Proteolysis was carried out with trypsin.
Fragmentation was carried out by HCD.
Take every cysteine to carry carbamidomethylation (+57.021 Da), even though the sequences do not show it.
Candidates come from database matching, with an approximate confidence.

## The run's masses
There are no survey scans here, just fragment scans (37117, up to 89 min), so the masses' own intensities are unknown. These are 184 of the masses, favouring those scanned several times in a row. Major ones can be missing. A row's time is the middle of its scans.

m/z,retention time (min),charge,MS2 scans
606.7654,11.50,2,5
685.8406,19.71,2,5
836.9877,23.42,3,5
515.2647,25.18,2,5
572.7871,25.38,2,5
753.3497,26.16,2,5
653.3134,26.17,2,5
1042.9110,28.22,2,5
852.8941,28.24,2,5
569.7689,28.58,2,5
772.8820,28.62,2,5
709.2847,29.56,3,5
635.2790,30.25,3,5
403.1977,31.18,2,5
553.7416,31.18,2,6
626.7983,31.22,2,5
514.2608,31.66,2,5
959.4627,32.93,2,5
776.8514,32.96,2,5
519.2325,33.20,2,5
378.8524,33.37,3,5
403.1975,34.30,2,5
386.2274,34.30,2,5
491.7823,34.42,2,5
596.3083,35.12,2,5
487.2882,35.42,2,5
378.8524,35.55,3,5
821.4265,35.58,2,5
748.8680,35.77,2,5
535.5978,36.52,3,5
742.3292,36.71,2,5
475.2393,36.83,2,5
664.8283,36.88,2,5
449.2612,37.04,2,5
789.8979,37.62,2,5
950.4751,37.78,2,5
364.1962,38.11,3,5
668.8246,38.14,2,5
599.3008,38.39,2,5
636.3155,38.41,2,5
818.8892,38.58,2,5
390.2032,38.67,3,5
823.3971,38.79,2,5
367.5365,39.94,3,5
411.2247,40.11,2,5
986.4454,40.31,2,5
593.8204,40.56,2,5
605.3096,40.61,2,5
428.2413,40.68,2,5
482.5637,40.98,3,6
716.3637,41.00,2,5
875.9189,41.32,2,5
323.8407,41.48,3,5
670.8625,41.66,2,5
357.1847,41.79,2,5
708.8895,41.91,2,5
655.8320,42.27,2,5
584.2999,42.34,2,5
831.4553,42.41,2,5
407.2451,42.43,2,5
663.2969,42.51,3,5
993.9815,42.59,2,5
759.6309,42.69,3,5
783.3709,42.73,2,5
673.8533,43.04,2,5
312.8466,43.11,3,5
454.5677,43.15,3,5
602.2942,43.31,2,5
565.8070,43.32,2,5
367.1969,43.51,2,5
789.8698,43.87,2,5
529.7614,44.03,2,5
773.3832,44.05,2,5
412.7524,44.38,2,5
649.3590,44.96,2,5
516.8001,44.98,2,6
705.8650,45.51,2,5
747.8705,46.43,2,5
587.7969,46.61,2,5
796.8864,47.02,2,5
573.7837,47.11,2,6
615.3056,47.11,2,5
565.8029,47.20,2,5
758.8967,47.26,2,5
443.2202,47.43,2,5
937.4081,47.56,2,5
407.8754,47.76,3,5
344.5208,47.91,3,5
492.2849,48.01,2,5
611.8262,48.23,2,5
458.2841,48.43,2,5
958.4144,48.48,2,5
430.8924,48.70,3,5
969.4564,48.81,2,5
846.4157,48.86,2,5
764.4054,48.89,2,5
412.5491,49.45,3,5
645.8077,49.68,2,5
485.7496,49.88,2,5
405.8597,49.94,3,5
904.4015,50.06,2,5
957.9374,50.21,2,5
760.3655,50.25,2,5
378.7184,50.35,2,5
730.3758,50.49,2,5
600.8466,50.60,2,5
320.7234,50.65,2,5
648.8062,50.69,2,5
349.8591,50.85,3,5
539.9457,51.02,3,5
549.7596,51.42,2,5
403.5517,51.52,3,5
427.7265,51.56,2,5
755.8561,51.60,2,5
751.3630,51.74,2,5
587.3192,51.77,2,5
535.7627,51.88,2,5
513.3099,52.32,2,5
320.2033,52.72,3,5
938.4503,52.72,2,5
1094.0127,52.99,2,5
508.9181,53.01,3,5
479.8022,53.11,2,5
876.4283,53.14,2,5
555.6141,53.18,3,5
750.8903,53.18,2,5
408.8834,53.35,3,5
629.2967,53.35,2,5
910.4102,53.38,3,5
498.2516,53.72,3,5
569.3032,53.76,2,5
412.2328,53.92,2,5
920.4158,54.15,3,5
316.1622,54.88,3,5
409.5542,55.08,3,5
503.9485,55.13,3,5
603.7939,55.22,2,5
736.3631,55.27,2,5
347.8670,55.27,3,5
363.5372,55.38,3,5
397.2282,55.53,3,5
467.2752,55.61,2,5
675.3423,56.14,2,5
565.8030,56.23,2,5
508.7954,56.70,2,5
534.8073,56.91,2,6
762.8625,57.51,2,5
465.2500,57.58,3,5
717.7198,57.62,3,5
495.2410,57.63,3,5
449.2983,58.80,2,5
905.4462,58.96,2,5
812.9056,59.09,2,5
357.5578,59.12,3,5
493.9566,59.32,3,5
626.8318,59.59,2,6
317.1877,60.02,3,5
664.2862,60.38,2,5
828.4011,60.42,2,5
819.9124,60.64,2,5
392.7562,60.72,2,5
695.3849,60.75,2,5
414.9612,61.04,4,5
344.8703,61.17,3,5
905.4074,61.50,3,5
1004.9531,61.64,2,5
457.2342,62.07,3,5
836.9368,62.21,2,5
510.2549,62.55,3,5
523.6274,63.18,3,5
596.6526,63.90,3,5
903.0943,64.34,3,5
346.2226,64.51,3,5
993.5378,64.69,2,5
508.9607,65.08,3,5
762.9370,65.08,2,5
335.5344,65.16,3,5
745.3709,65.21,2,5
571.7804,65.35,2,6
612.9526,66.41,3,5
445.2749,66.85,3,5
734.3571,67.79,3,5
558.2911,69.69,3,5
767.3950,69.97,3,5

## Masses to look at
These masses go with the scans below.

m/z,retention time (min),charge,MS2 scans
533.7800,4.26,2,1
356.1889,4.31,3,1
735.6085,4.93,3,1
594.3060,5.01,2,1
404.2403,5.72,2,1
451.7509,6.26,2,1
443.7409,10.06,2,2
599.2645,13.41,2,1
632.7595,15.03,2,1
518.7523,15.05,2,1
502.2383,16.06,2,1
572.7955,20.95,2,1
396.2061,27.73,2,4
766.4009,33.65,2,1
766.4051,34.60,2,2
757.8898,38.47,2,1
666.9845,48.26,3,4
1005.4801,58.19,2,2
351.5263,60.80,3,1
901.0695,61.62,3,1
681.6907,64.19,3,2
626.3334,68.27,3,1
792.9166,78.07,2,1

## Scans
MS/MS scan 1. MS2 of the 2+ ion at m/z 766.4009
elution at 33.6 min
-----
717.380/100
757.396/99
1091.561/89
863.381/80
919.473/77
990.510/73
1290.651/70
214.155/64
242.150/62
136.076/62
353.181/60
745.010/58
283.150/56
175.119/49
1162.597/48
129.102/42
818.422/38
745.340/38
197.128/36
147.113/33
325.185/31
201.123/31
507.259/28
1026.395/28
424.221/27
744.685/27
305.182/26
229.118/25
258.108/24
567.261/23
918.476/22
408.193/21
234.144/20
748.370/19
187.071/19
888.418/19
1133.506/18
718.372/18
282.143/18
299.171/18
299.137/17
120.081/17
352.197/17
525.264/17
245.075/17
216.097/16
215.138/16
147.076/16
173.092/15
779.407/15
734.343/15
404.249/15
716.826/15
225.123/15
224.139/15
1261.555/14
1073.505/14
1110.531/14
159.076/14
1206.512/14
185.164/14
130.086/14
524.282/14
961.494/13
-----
Candidates, best first:
- QLGAATATTPSEVASK (confidence 0.99)
Peak annotations:
- 717.380: y7
- 757.396: prec-H2O++
- 1091.561: y11
- 919.473: y9
- 990.510: y10
- 1290.651: y14
- 214.155: a2
- 242.150: b2
- 353.181: b4-NH3
- 1162.597: y12
- 129.102: y1-H2O
- 818.422: y8
- 147.113: y1
- 201.123: int EV-CO
- 424.221: b5-NH3
- 305.182: y3
- 229.118: int EV
- 234.144: y2
- 282.143: b3-NH3
- 299.171: b3
- 352.197: b4-H2O
- 525.264: b6-NH3
- 173.092: int AT
- 404.249: y4
- 225.123: b2-NH3
- 224.139: b2-H2O
- 1110.531: b12-H2O
- 159.076: int AS
- 130.086: y1-NH3
- 524.282: b6-H2O

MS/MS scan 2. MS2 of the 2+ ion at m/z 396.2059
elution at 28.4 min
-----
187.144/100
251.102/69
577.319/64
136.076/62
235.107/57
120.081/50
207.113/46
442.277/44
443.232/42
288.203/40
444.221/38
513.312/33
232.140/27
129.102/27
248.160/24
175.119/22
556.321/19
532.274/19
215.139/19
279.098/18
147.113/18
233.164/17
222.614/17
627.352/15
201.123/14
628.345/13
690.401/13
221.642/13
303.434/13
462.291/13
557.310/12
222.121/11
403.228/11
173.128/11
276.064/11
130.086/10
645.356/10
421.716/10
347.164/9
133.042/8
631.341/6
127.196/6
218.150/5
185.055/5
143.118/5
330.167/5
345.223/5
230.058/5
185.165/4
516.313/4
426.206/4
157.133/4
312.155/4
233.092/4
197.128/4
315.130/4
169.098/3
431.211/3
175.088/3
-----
Candidates, best first:
- YALPN(deam)GR (confidence 0.95)
Peak annotations:
- 136.076: immonium Y
- 235.107: b2
- 207.113: a2
- 444.221: y4
- 232.140: y2
- 175.119: y1
- 222.614: y4++
- 628.345: y6
- 557.310: y5
- 347.164: y3

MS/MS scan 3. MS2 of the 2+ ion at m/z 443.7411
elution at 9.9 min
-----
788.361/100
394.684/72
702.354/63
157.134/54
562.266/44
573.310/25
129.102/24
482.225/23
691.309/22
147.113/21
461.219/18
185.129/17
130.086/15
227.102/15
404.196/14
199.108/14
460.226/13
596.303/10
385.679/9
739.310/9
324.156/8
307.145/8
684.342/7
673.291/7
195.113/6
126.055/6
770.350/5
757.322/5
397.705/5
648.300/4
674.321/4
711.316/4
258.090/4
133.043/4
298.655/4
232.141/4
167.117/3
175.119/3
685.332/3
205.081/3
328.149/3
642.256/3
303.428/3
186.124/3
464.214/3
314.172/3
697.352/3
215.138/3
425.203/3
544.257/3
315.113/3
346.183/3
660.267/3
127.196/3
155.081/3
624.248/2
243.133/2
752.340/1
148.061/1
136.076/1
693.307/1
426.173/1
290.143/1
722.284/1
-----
Candidates, best first:
- LAEINNGR (confidence 0.99)
Peak annotations:
- 702.354: y6
- 157.134: a2
- 573.310: y5
- 185.129: b2
- 460.226: y4
- 684.342: y6-H2O
- 232.141: y2
- 167.117: b2-H2O
- 175.119: y1
- 685.332: y6-NH3
- 314.172: b3
- 346.183: y3

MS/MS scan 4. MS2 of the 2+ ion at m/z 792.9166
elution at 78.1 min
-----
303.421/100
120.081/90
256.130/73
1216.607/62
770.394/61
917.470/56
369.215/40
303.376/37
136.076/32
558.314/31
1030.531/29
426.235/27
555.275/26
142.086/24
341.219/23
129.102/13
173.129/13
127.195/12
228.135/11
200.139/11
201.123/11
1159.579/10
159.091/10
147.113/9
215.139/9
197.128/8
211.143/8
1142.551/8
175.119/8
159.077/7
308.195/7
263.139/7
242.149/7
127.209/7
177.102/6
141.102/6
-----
Candidates, best first:
- (ac)-VNLGEIFPDFHVR (confidence 0.99)
Peak annotations:
- 120.081: immonium F
- 256.130: b2
- 1216.607: y10
- 770.394: y6
- 917.470: y7
- 369.215: b3
- 558.314: y4
- 1030.531: y8
- 426.235: b4
- 555.275: b5
- 142.086: b1
- 341.219: a3
- 228.135: a2
- 1159.579: y9
- 1142.551: y9-NH3
- 175.119: y1

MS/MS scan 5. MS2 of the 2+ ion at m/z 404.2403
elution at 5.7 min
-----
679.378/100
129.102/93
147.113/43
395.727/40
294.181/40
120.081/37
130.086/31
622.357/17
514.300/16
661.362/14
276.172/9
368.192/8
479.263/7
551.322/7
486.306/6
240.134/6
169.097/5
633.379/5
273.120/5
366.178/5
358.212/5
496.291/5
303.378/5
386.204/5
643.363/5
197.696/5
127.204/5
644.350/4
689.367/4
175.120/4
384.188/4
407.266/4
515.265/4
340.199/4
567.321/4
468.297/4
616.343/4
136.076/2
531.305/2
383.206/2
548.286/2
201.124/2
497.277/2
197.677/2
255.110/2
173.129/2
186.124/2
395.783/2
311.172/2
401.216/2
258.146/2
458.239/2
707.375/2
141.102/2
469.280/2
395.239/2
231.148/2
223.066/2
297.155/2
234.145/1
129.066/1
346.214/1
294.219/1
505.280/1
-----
Candidates, best first:
- KGAGSIFK (confidence 0.99)
Peak annotations:
- 679.378: y7
- 129.102: y1-H2O
- 147.113: y1
- 395.727: prec-NH3++
- 294.181: y2
- 120.081: immonium F
- 130.086: y1-NH3
- 622.357: y6
- 514.300: b6
- 661.362: b7
- 276.172: y2-H2O
- 551.322: y5
- 486.306: a6
- 240.134: b3-NH3
- 169.097: b2-NH3
- 273.120: int GAGS
- 496.291: b6-H2O
- 643.363: b7-H2O
- 644.350: b7-NH3
- 384.188: b5-NH3
- 407.266: y3
- 383.206: b5-H2O
- 201.124: int SI
- 497.277: b6-NH3
- 173.129: int SI-CO
- 186.124: b2
- 401.216: b5
- 258.146: int GSI
- 395.239: prec-H2O++
- 297.155: b4-NH3
- 129.066: int GA

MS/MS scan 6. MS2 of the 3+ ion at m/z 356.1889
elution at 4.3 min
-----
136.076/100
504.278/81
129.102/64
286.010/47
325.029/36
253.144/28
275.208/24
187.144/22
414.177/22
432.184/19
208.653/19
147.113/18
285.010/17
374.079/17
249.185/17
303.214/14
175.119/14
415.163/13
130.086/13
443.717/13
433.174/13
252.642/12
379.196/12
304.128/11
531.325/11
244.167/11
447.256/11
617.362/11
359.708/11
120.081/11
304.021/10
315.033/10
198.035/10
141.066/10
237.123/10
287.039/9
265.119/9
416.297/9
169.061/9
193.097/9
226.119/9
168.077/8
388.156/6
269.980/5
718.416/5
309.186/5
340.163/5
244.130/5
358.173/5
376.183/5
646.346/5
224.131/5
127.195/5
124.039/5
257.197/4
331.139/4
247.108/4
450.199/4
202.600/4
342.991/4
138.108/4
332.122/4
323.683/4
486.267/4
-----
Candidates, best first:
- QGYTLGGDKK (confidence 0.99)
Peak annotations:
- 136.076: immonium Y
- 504.278: y5
- 129.102: y1-H2O
- 275.208: y2
- 432.184: b4-H2O
- 147.113: y1
- 130.086: y1-NH3
- 433.174: b4-NH3
- 252.642: y5++
- 447.256: y4
- 617.362: y6
- 359.708: y7++
- 169.061: b2-NH3
- 168.077: b2-H2O
- 718.416: y7
- 309.186: y6++
- 244.130: y5-NH3++
- 358.173: int GGDK
- 224.131: y4++
- 257.197: y2-H2O
- 331.139: b3-H2O
- 450.199: b4
- 138.108: y2++
- 332.122: b3-NH3
- 486.267: y5-H2O

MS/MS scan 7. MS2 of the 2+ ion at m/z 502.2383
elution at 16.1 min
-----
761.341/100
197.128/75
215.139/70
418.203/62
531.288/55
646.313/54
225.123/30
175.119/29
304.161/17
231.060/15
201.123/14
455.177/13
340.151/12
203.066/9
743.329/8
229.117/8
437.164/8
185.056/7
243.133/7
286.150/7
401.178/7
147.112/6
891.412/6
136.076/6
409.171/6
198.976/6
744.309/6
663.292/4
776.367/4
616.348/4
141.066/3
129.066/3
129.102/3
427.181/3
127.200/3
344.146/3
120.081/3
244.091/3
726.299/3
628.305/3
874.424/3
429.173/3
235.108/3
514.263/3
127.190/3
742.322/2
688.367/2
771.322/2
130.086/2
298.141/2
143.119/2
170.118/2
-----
Candidates, best first:
- ELDDLNER (confidence 0.99)
Peak annotations:
- 761.341: y6
- 215.139: a2
- 418.203: y3
- 531.288: y4
- 646.313: y5
- 225.123: b2-H2O
- 175.119: y1
- 304.161: y2
- 231.060: int DD
- 201.123: int LD-CO
- 455.177: b4-H2O
- 340.151: b3-H2O
- 203.066: int DD-CO
- 743.329: y6-H2O
- 229.117: int LD
- 243.133: b2
- 286.150: y2-H2O
- 401.178: y3-NH3
- 744.309: y6-NH3
- 344.146: int LDD
- 244.091: int NE
- 628.305: y5-H2O
- 874.424: y7
- 514.263: y4-NH3

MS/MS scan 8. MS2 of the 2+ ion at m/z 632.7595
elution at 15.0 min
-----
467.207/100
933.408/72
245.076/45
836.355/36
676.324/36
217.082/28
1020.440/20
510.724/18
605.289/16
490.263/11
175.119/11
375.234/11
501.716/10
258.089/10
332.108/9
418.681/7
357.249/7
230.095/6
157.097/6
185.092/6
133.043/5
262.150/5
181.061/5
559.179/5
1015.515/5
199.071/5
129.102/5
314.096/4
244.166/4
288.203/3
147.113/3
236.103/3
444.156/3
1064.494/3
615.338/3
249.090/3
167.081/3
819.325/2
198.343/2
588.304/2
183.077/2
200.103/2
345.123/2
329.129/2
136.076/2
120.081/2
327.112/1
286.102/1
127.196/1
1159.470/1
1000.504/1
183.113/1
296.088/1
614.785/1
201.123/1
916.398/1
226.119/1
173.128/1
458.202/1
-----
Candidates, best first:
- DESPCADDISR (confidence 0.99)
Peak annotations:
- 467.207: y8++
- 933.408: y8
- 245.076: b2
- 836.355: y7
- 676.324: y6
- 217.082: a2
- 1020.440: y9
- 510.724: y9++
- 605.289: y5
- 490.263: y4
- 175.119: y1
- 375.234: y3
- 501.716: y9-H2O++
- 258.089: int PC
- 332.108: b3
- 418.681: y7++
- 230.095: int PC-CO
- 157.097: int SP-CO
- 185.092: int SP
- 133.043: immonium C(cam)
- 262.150: y2
- 559.179: int PCADD
- 314.096: b3-H2O
- 444.156: int PCAD
- 167.081: int SP-H2O
- 819.325: y7-NH3
- 345.123: int SPC
- 329.129: int PCA
- 327.112: int SPC-H2O
- 183.113: int IS-H2O
- 201.123: int IS
- 173.128: int IS-CO
- 458.202: y8-H2O++

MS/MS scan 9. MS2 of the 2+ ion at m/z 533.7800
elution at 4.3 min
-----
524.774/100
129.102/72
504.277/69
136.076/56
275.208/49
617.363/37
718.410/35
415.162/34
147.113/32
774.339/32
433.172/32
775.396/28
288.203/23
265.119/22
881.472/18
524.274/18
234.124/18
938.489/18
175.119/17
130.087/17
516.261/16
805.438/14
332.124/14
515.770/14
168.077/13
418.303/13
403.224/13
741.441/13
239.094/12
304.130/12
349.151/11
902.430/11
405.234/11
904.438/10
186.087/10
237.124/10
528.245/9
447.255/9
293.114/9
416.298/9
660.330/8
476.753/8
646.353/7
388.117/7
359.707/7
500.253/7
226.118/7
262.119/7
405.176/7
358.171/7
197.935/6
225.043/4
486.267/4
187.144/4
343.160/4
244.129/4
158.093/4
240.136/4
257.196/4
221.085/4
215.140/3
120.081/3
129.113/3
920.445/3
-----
The same neutral mass as scan 6, at another charge and at about the same time. Recurring here: that scan's y1, y2, y4, y5, y6, y7 and y7++.
Candidates, best first:
- QGYTLGGDKK (confidence 0.99)
Peak annotations:
- 524.774: prec-H2O++
- 129.102: y1-H2O
- 504.277: y5
- 136.076: immonium Y
- 275.208: y2
- 617.363: y6
- 718.410: y7
- 147.113: y1
- 774.339: b8-H2O
- 433.172: b4-NH3
- 265.119: int YT
- 881.472: y8
- 938.489: y9
- 130.087: y1-NH3
- 332.124: b3-NH3
- 168.077: b2-H2O
- 349.151: b3
- 902.430: b9-H2O
- 186.087: b2
- 237.124: int YT-CO
- 447.255: y4
- 359.707: y7++
- 358.171: int GGDK
- 486.267: y5-H2O
- 187.144: int TL-CO
- 343.160: int LGGD
- 244.129: y5-NH3++
- 158.093: a2
- 257.196: y2-H2O
- 215.140: int TL
- 920.445: b9

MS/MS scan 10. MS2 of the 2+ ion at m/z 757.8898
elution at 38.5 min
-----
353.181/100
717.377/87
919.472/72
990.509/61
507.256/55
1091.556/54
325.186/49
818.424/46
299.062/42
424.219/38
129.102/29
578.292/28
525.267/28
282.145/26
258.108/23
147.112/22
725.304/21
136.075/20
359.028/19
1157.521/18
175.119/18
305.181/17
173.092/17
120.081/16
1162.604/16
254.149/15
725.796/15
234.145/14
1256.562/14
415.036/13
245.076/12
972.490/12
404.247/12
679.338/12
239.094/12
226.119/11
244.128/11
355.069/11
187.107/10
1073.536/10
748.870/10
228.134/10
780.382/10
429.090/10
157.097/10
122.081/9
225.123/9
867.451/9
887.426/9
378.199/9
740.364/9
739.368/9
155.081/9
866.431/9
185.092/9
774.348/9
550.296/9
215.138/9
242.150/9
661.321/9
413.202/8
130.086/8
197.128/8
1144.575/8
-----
Compared with scan 1, the neutral mass is about 17.02 Da lighter. Shared peaks include that scan's y3, y4, y7, y8, y9, y10, y11 and y12. Shifted by that mass: that scan's b2 to 225.123, b3 to 282.145.
Candidates, best first:
- (pyro)-QLGAATATTPSEVASK (confidence 0.99)
Peak annotations:
- 353.181: b4
- 717.377: y7
- 919.472: y9
- 990.509: y10
- 507.256: b6-H2O
- 1091.556: y11
- 325.186: a4
- 818.424: y8
- 424.219: b5
- 129.102: y1-H2O
- 578.292: b7-H2O
- 525.267: b6
- 282.145: b3
- 147.112: y1
- 305.181: y3
- 173.092: int AT
- 1162.604: y12
- 254.149: a3
- 234.145: y2
- 972.490: y10-H2O
- 404.247: y4
- 679.338: b8-H2O
- 226.119: int AAT-H2O
- 244.128: int AAT
- 780.382: b9-H2O
- 157.097: int PS-CO
- 225.123: b2
- 155.081: int AT-H2O
- 185.092: int PS
- 242.150: int LGA
- 413.202: int PSEV
- 130.086: y1-NH3
- 197.128: a2
- 1144.575: y12-H2O

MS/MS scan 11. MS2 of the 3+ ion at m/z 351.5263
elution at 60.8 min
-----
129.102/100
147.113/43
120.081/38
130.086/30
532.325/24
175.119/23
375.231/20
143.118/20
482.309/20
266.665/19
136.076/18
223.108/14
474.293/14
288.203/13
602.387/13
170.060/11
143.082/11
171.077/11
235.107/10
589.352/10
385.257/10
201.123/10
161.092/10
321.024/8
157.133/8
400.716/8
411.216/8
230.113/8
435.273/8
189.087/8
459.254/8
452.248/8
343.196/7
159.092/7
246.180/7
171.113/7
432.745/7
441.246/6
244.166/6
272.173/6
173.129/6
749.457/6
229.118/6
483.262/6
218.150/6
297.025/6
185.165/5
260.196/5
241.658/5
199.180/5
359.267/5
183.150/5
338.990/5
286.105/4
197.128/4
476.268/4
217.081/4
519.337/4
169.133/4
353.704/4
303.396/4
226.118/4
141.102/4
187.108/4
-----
Candidates, best first:
- STDFKDLVK (confidence 0.99)
Peak annotations:
- 129.102: y1-H2O
- 147.113: y1
- 120.081: immonium F
- 130.086: y1-NH3
- 375.231: y6++
- 474.293: y4
- 602.387: y5
- 171.077: b2-H2O
- 161.092: a2
- 189.087: b2
- 246.180: y2
- 432.745: y7++
- 749.457: y6
- 359.267: y3
- 286.105: b3-H2O

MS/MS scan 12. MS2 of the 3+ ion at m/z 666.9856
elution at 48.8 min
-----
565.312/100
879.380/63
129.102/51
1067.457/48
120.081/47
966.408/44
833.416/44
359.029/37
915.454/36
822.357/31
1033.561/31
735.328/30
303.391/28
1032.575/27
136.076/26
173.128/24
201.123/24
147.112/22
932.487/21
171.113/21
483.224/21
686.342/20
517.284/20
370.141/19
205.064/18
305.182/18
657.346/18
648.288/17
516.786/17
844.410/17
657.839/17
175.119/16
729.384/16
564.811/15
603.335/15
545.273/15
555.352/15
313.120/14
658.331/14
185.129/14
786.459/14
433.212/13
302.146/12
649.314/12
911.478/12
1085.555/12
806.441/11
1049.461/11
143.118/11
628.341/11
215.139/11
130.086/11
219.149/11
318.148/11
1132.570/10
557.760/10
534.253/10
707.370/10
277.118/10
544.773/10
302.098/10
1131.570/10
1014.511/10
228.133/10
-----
Candidates, best first:
- TKNNVEFVTSGSSNNDTGK (confidence 0.99)
Peak annotations:
- 879.380: y9
- 129.102: y1-H2O
- 1067.457: y11
- 120.081: immonium F
- 966.408: y10
- 833.416: b7
- 915.454: b8-NH3
- 822.357: y8
- 735.328: y7
- 147.112: y1
- 932.487: b8
- 686.342: b6
- 305.182: y3
- 648.288: y6
- 1049.461: y11-H2O
- 130.086: y1-NH3
- 534.253: y5

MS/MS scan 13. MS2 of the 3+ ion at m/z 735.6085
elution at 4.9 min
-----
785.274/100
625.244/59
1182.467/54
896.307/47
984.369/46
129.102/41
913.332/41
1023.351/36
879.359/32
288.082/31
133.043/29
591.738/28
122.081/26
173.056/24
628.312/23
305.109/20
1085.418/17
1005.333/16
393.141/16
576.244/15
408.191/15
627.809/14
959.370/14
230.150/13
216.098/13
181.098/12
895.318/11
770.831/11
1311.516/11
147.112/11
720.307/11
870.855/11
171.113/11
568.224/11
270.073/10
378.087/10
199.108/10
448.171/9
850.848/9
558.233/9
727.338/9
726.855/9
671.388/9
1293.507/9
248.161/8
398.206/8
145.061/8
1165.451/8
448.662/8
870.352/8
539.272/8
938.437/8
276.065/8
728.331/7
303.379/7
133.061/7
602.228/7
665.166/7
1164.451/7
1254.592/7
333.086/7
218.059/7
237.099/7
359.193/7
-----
Candidates, best first:
- DGDCGCTKEPTAQCGCCTK (confidence 0.99)
Peak annotations:
- 785.274: y6
- 625.244: y5
- 1182.467: y10
- 896.307: y7-NH3
- 984.369: y8
- 129.102: y1-H2O
- 913.332: y7
- 1023.351: b9
- 879.359: y15++
- 288.082: b3
- 133.043: immonium C(cam)
- 591.738: y10++
- 173.056: b2
- 1085.418: y9
- 1005.333: b9-H2O
- 393.141: y6++
- 408.191: y3
- 959.370: y16++
- 230.150: y2-H2O
- 181.098: int PT-H2O
- 895.318: y7-H2O
- 770.831: y13++
- 1311.516: y11
- 147.112: y1
- 720.307: y12++
- 870.855: y15-H2O++ M+1
- 171.113: int PT-CO
- 568.224: y4
- 270.073: b3-H2O
- 378.087: int CGC
- 199.108: int PT
- 850.848: y14++
- 558.233: int PTAQC
- 1293.507: y11-H2O
- 248.161: y2
- 398.206: int PTAQ
- 145.061: a2
- 1165.451: y10-NH3
- 870.352: y15-H2O++
- 276.065: int DC
- 602.228: b11-H2O++
- 665.166: b6
- 1164.451: y10-H2O
- 333.086: int GDC
- 218.059: int CG
- 359.193: int TKE

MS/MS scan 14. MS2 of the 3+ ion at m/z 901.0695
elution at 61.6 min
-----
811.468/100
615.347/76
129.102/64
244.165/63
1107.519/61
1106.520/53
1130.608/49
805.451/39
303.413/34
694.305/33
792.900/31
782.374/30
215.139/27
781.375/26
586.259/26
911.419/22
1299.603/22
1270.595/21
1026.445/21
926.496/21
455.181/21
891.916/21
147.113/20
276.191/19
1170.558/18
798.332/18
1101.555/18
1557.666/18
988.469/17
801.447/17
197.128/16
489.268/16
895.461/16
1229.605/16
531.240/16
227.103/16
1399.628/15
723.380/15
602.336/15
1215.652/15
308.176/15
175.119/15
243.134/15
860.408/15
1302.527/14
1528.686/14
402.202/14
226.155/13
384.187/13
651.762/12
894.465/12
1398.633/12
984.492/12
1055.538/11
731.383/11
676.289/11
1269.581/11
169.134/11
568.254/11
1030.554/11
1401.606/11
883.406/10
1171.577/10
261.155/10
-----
Candidates, best first:
- ERADNPDLDM(ox)EVEDEDPVPEITR with an M+1 precursor (confidence 0.99)
Peak annotations:
- 811.468: y7
- 615.347: y5
- 586.259: b5
- 911.419: b8
- 1299.603: y11
- 1026.445: b9
- 926.496: y8
- 1170.558: y10
- 798.332: b7
- 308.176: y5++
- 175.119: y1
- 1302.527: b11
- 651.762: b11++
- 1055.538: y9
- 568.254: b5-H2O
- 1401.606: b12

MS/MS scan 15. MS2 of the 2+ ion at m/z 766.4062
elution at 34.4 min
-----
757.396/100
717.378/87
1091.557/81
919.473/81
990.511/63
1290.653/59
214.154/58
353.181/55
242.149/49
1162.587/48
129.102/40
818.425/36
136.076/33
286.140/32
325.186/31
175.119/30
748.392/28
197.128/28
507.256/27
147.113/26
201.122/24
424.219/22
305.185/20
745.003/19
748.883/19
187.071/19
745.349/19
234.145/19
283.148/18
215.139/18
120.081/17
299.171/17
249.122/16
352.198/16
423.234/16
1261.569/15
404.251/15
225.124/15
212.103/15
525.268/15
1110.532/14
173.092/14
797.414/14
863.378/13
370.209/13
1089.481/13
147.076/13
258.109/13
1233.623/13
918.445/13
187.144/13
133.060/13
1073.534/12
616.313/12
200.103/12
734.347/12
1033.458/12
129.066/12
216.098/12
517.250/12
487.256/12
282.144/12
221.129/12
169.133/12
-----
Same precursor as scan 1. The peaks in common include that scan's y4, y7, y8, y9, y10, y11, y12 and y14.
Candidates, best first:
- QLGAATATTPSEVASK (confidence 0.99)
Peak annotations:
- 757.396: prec-H2O++
- 717.378: y7
- 1091.557: y11
- 919.473: y9
- 990.511: y10
- 1290.653: y14
- 214.154: a2
- 353.181: b4-NH3
- 242.149: b2
- 1162.587: y12
- 129.102: y1-H2O
- 818.425: y8
- 286.140: int TPS
- 147.113: y1
- 424.219: b5-NH3
- 305.185: y3
- 234.145: y2
- 299.171: b3
- 352.198: b4-H2O
- 423.234: b5-H2O
- 404.251: y4
- 225.124: b2-NH3
- 525.268: b6-NH3
- 1110.532: b12-H2O
- 173.092: int AT
- 797.414: b9-H2O
- 370.209: b4
- 1233.623: y13
- 200.103: int GAA
- 129.066: int GA
- 282.144: b3-NH3

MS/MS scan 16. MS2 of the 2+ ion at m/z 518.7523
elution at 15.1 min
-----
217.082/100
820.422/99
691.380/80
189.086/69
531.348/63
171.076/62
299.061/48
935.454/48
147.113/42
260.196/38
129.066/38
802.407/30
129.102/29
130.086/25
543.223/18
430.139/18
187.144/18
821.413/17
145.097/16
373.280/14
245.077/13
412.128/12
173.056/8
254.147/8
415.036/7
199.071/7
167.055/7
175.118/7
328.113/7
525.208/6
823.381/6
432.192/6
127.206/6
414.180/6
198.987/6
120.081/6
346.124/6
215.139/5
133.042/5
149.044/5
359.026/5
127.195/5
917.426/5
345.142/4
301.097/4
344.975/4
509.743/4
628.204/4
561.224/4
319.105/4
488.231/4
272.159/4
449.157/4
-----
Candidates, best first:
- TDECGTILK (confidence 0.99)
Peak annotations:
- 217.082: b2
- 820.422: y7
- 691.380: y6
- 189.086: a2
- 531.348: y5
- 935.454: y8
- 147.113: y1
- 260.196: y2
- 802.407: y7-H2O
- 129.102: y1-H2O
- 130.086: y1-NH3
- 187.144: int TI-CO
- 373.280: y3
- 245.077: int DE
- 254.147: int GTI-H2O
- 199.071: b2-H2O
- 328.113: b3-H2O
- 432.192: int CGTI
- 346.124: b3
- 215.139: int TI
- 133.042: immonium C(cam)
- 301.097: int CGT-H2O
- 509.743: prec-H2O++
- 319.105: int CGT
- 272.159: int GTI

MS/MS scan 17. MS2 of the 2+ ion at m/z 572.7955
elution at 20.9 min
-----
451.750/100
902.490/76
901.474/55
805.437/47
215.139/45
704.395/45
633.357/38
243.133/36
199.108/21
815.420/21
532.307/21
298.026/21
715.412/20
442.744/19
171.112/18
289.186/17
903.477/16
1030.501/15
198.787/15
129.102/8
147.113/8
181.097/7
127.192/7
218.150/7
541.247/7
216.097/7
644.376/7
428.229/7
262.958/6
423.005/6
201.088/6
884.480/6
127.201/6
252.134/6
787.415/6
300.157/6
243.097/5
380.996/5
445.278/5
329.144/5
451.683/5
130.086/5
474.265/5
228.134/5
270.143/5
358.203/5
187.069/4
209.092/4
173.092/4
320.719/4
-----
Candidates, best first:
- (ac)-AEPTATSGVAAK (confidence 0.99)
Peak annotations:
- 451.750: y10++
- 902.490: y10
- 805.437: y9
- 704.395: y8
- 633.357: y7
- 199.108: int PT
- 532.307: y6
- 442.744: y10-H2O++
- 171.112: int VA
- 289.186: y3
- 129.102: y1-H2O
- 147.113: y1
- 181.097: int PT-H2O
- 218.150: y2
- 884.480: y10-H2O
- 252.134: int PTA-H2O
- 243.097: b2
- 445.278: y5
- 130.086: y1-NH3
- 228.134: int GVA
- 270.143: int PTA
- 173.092: int TA
Looks chimeric with: IEGEAAVQQAK (2+, m/z 572.31): b2 243.133, b3 300.157, y4 474.265, y6 644.376, y7 715.412, y9 901.474

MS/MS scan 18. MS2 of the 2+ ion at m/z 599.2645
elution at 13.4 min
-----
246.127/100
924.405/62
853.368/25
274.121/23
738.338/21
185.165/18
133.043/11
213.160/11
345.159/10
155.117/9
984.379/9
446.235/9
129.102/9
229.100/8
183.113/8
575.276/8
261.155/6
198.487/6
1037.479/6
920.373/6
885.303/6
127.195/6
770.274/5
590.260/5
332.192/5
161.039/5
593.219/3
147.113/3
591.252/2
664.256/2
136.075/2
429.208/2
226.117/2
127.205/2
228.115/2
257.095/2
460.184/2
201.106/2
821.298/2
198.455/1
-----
Candidates, best first:
- CLADYENANK (confidence 0.99)
Peak annotations:
- 246.127: a2
- 924.405: y8
- 853.368: y7
- 274.121: b2
- 738.338: y6
- 133.043: a1
- 345.159: b3
- 446.235: y4
- 129.102: y1-H2O
- 575.276: y5
- 261.155: y2
- 1037.479: y9
- 590.260: prec-H2O++
- 332.192: y3
- 147.113: y1
- 136.075: immonium Y
- 429.208: y4-NH3
- 460.184: b4

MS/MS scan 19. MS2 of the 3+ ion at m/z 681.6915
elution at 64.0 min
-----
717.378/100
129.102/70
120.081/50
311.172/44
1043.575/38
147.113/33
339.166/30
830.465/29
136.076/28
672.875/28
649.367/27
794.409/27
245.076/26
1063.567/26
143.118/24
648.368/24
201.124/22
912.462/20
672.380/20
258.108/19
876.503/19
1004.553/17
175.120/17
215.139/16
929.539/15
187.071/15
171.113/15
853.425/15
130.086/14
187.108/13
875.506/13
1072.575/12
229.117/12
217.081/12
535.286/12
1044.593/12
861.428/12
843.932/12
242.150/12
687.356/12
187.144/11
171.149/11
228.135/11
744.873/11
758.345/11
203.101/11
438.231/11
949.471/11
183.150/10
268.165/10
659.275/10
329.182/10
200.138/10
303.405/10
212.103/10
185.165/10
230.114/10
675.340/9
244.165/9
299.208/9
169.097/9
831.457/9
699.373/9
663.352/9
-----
Candidates, best first:
- EGAVVVDCGINVIPDETKK (confidence 0.90)
Peak annotations:
- 717.378: y6
- 129.102: y1-H2O
- 1043.575: y9
- 147.113: y1
- 339.166: b4-H2O
- 830.465: y7
- 794.409: y14++
- 258.108: b3
- 929.539: y8
- 187.071: b2
- 130.086: y1-NH3
- 843.932: y15++
- 687.356: y12++
- 228.135: int GAV
- 744.873: y13++
- 438.231: b5-H2O
- 230.114: a3
- 699.373: y6-H2O

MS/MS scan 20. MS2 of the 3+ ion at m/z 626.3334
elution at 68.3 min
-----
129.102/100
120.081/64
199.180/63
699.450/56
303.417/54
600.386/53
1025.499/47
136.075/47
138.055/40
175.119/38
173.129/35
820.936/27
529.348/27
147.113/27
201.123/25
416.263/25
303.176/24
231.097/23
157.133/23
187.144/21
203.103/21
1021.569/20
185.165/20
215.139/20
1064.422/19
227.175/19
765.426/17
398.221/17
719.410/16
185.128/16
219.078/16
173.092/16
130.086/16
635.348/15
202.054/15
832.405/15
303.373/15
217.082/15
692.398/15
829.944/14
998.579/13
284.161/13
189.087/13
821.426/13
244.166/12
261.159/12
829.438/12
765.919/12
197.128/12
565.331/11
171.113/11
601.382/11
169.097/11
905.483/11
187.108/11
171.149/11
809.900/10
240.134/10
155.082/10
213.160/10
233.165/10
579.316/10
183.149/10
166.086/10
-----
Candidates, best first:
- AM(ox)QGSGSDKDAIVAILGAR with an M+1 precursor (confidence 0.90)
Peak annotations:
- 699.450: y7
- 600.386: y6
- 175.119: y1
- 820.936: y17-NH3++
- 529.348: y5
- 416.263: y4
- 303.176: y3
- 1064.422: b11
- 765.426: y16++
- 219.078: b2
- 829.944: y17++ M+1
- 829.438: y17++
- 155.082: b2-CH4SO

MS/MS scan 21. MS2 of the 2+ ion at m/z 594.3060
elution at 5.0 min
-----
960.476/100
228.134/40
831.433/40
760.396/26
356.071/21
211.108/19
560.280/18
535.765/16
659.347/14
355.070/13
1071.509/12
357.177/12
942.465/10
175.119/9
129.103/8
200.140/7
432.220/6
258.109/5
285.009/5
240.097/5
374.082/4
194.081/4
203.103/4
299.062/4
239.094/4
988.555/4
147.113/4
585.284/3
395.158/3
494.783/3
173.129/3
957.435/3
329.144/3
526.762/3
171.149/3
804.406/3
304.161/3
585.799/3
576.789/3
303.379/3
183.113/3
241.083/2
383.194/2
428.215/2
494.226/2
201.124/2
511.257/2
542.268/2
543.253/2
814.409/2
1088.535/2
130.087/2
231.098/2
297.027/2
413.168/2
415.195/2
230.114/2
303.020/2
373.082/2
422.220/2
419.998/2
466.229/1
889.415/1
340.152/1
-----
Candidates, best first:
- VQEATVQQER (confidence 0.99)
Peak annotations:
- 960.476: y8
- 228.134: b2
- 831.433: y7
- 760.396: y6
- 211.108: b2-NH3
- 560.280: y4
- 535.765: y9-H2O++
- 659.347: y5
- 1071.509: y9-NH3
- 357.177: b3
- 942.465: y8-H2O
- 175.119: y1
- 200.140: a2
- 432.220: y3
- 258.109: int QE
- 240.097: int QE-H2O
- 173.129: int TV-CO
- 329.144: int QEA
- 304.161: y2
- 183.113: int TV-H2O
- 428.215: b4
- 201.124: int TV
- 542.268: y4-H2O
- 543.253: y4-NH3
- 814.409: y7-NH3
- 1088.535: y9
- 415.195: y3-NH3
- 230.114: int QE-CO
- 340.152: b3-NH3

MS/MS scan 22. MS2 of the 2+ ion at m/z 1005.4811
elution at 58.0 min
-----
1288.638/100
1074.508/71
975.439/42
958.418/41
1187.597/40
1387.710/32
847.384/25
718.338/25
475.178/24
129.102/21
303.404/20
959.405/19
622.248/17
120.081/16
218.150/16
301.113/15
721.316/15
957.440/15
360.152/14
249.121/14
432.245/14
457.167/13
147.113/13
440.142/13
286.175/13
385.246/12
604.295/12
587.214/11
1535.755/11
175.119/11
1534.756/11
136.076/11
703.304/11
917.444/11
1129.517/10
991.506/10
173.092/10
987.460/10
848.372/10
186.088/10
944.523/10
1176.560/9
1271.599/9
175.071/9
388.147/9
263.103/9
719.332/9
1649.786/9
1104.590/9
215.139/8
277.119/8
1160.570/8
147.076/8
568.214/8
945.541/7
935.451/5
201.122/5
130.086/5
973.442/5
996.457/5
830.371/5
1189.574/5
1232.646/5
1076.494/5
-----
Candidates, best first:
- SSGQDFVTLVQENGDDVAK with an M+1 precursor (confidence 0.99)
Peak annotations:
- 1288.638: y12
- 1074.508: y10
- 975.439: y9
- 958.418: y9-NH3
- 1187.597: y11
- 1387.710: y13
- 847.384: y8
- 718.338: y7
- 475.178: b5
- 129.102: y1-H2O
- 622.248: b6
- 120.081: immonium F
- 218.150: y2
- 301.113: int GQD
- 721.316: b7
- 360.152: b4
- 432.245: y4
- 457.167: b5-H2O
- 147.113: y1
- 604.295: y6
- 703.304: b7-H2O
- 917.444: b9-H2O
- 186.088: int GQ
- 1271.599: y12-NH3
- 175.071: b2
- 388.147: int SGQD
- 263.103: int DF
- 1649.786: y15
- 215.139: int TL
- 147.076: a2
- 935.451: b9
- 201.122: y2-NH3
- 130.086: y1-NH3
- 996.457: prec-NH3++

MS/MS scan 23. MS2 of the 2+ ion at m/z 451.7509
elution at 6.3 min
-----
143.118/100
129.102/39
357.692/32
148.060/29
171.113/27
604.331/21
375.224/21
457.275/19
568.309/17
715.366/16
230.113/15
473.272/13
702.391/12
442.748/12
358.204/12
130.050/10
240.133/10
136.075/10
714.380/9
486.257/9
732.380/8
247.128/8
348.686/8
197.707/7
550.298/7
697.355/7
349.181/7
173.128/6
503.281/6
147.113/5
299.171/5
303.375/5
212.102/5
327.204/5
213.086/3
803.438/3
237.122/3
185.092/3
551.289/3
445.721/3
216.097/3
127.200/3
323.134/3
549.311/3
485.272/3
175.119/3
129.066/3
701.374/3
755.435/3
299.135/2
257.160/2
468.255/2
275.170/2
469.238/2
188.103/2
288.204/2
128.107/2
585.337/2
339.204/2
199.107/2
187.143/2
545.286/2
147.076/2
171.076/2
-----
Candidates, best first:
- GLQTQKVE (confidence 0.99)
Peak annotations:
- 143.118: a2
- 357.692: y6-H2O++
- 148.060: y1
- 171.113: b2
- 604.331: y5
- 375.224: y3
- 457.275: int TQKV
- 715.366: y6-NH3
- 230.113: int QT
- 442.748: prec-H2O++
- 130.050: y1-H2O
- 714.380: y6-H2O
- 486.257: y4-NH3
- 732.380: y6
- 247.128: y2
- 503.281: y4
- 299.171: b3
- 212.102: int QT-H2O
- 485.272: y4-H2O
- 755.435: b7
- 257.160: int QK

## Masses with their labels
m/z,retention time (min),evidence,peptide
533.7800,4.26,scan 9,QGYTLGGDKK
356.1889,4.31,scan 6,QGYTLGGDKK
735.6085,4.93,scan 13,DGDCGCTKEPTAQCGCCTK
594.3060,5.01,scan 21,VQEATVQQER
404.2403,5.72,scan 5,KGAGSIFK
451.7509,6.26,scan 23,GLQTQKVE
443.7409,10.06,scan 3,LAEINNGR
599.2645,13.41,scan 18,CLADYENANK
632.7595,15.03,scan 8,DESPCADDISR
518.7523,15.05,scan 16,TDECGTILK
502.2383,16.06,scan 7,ELDDLNER
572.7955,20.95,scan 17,(ac)-AEPTATSGVAAK
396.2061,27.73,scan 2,YALPN(deam)GR
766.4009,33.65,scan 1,QLGAATATTPSEVASK
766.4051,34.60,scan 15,QLGAATATTPSEVASK
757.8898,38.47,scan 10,(pyro)-QLGAATATTPSEVASK
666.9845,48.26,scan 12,TKNNVEFVTSGSSNNDTGK
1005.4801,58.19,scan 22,SSGQDFVTLVQENGDDVAK with an M+1 precursor
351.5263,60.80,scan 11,STDFKDLVK
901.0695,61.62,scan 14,ERADNPDLDM(ox)EVEDEDPVPEITR with an M+1 precursor
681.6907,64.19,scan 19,EGAVVVDCGINVIPDETKK
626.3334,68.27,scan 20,AM(ox)QGSGSDKDAIVAILGAR with an M+1 precursor
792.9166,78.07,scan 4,(ac)-VNLGEIFPDFHVR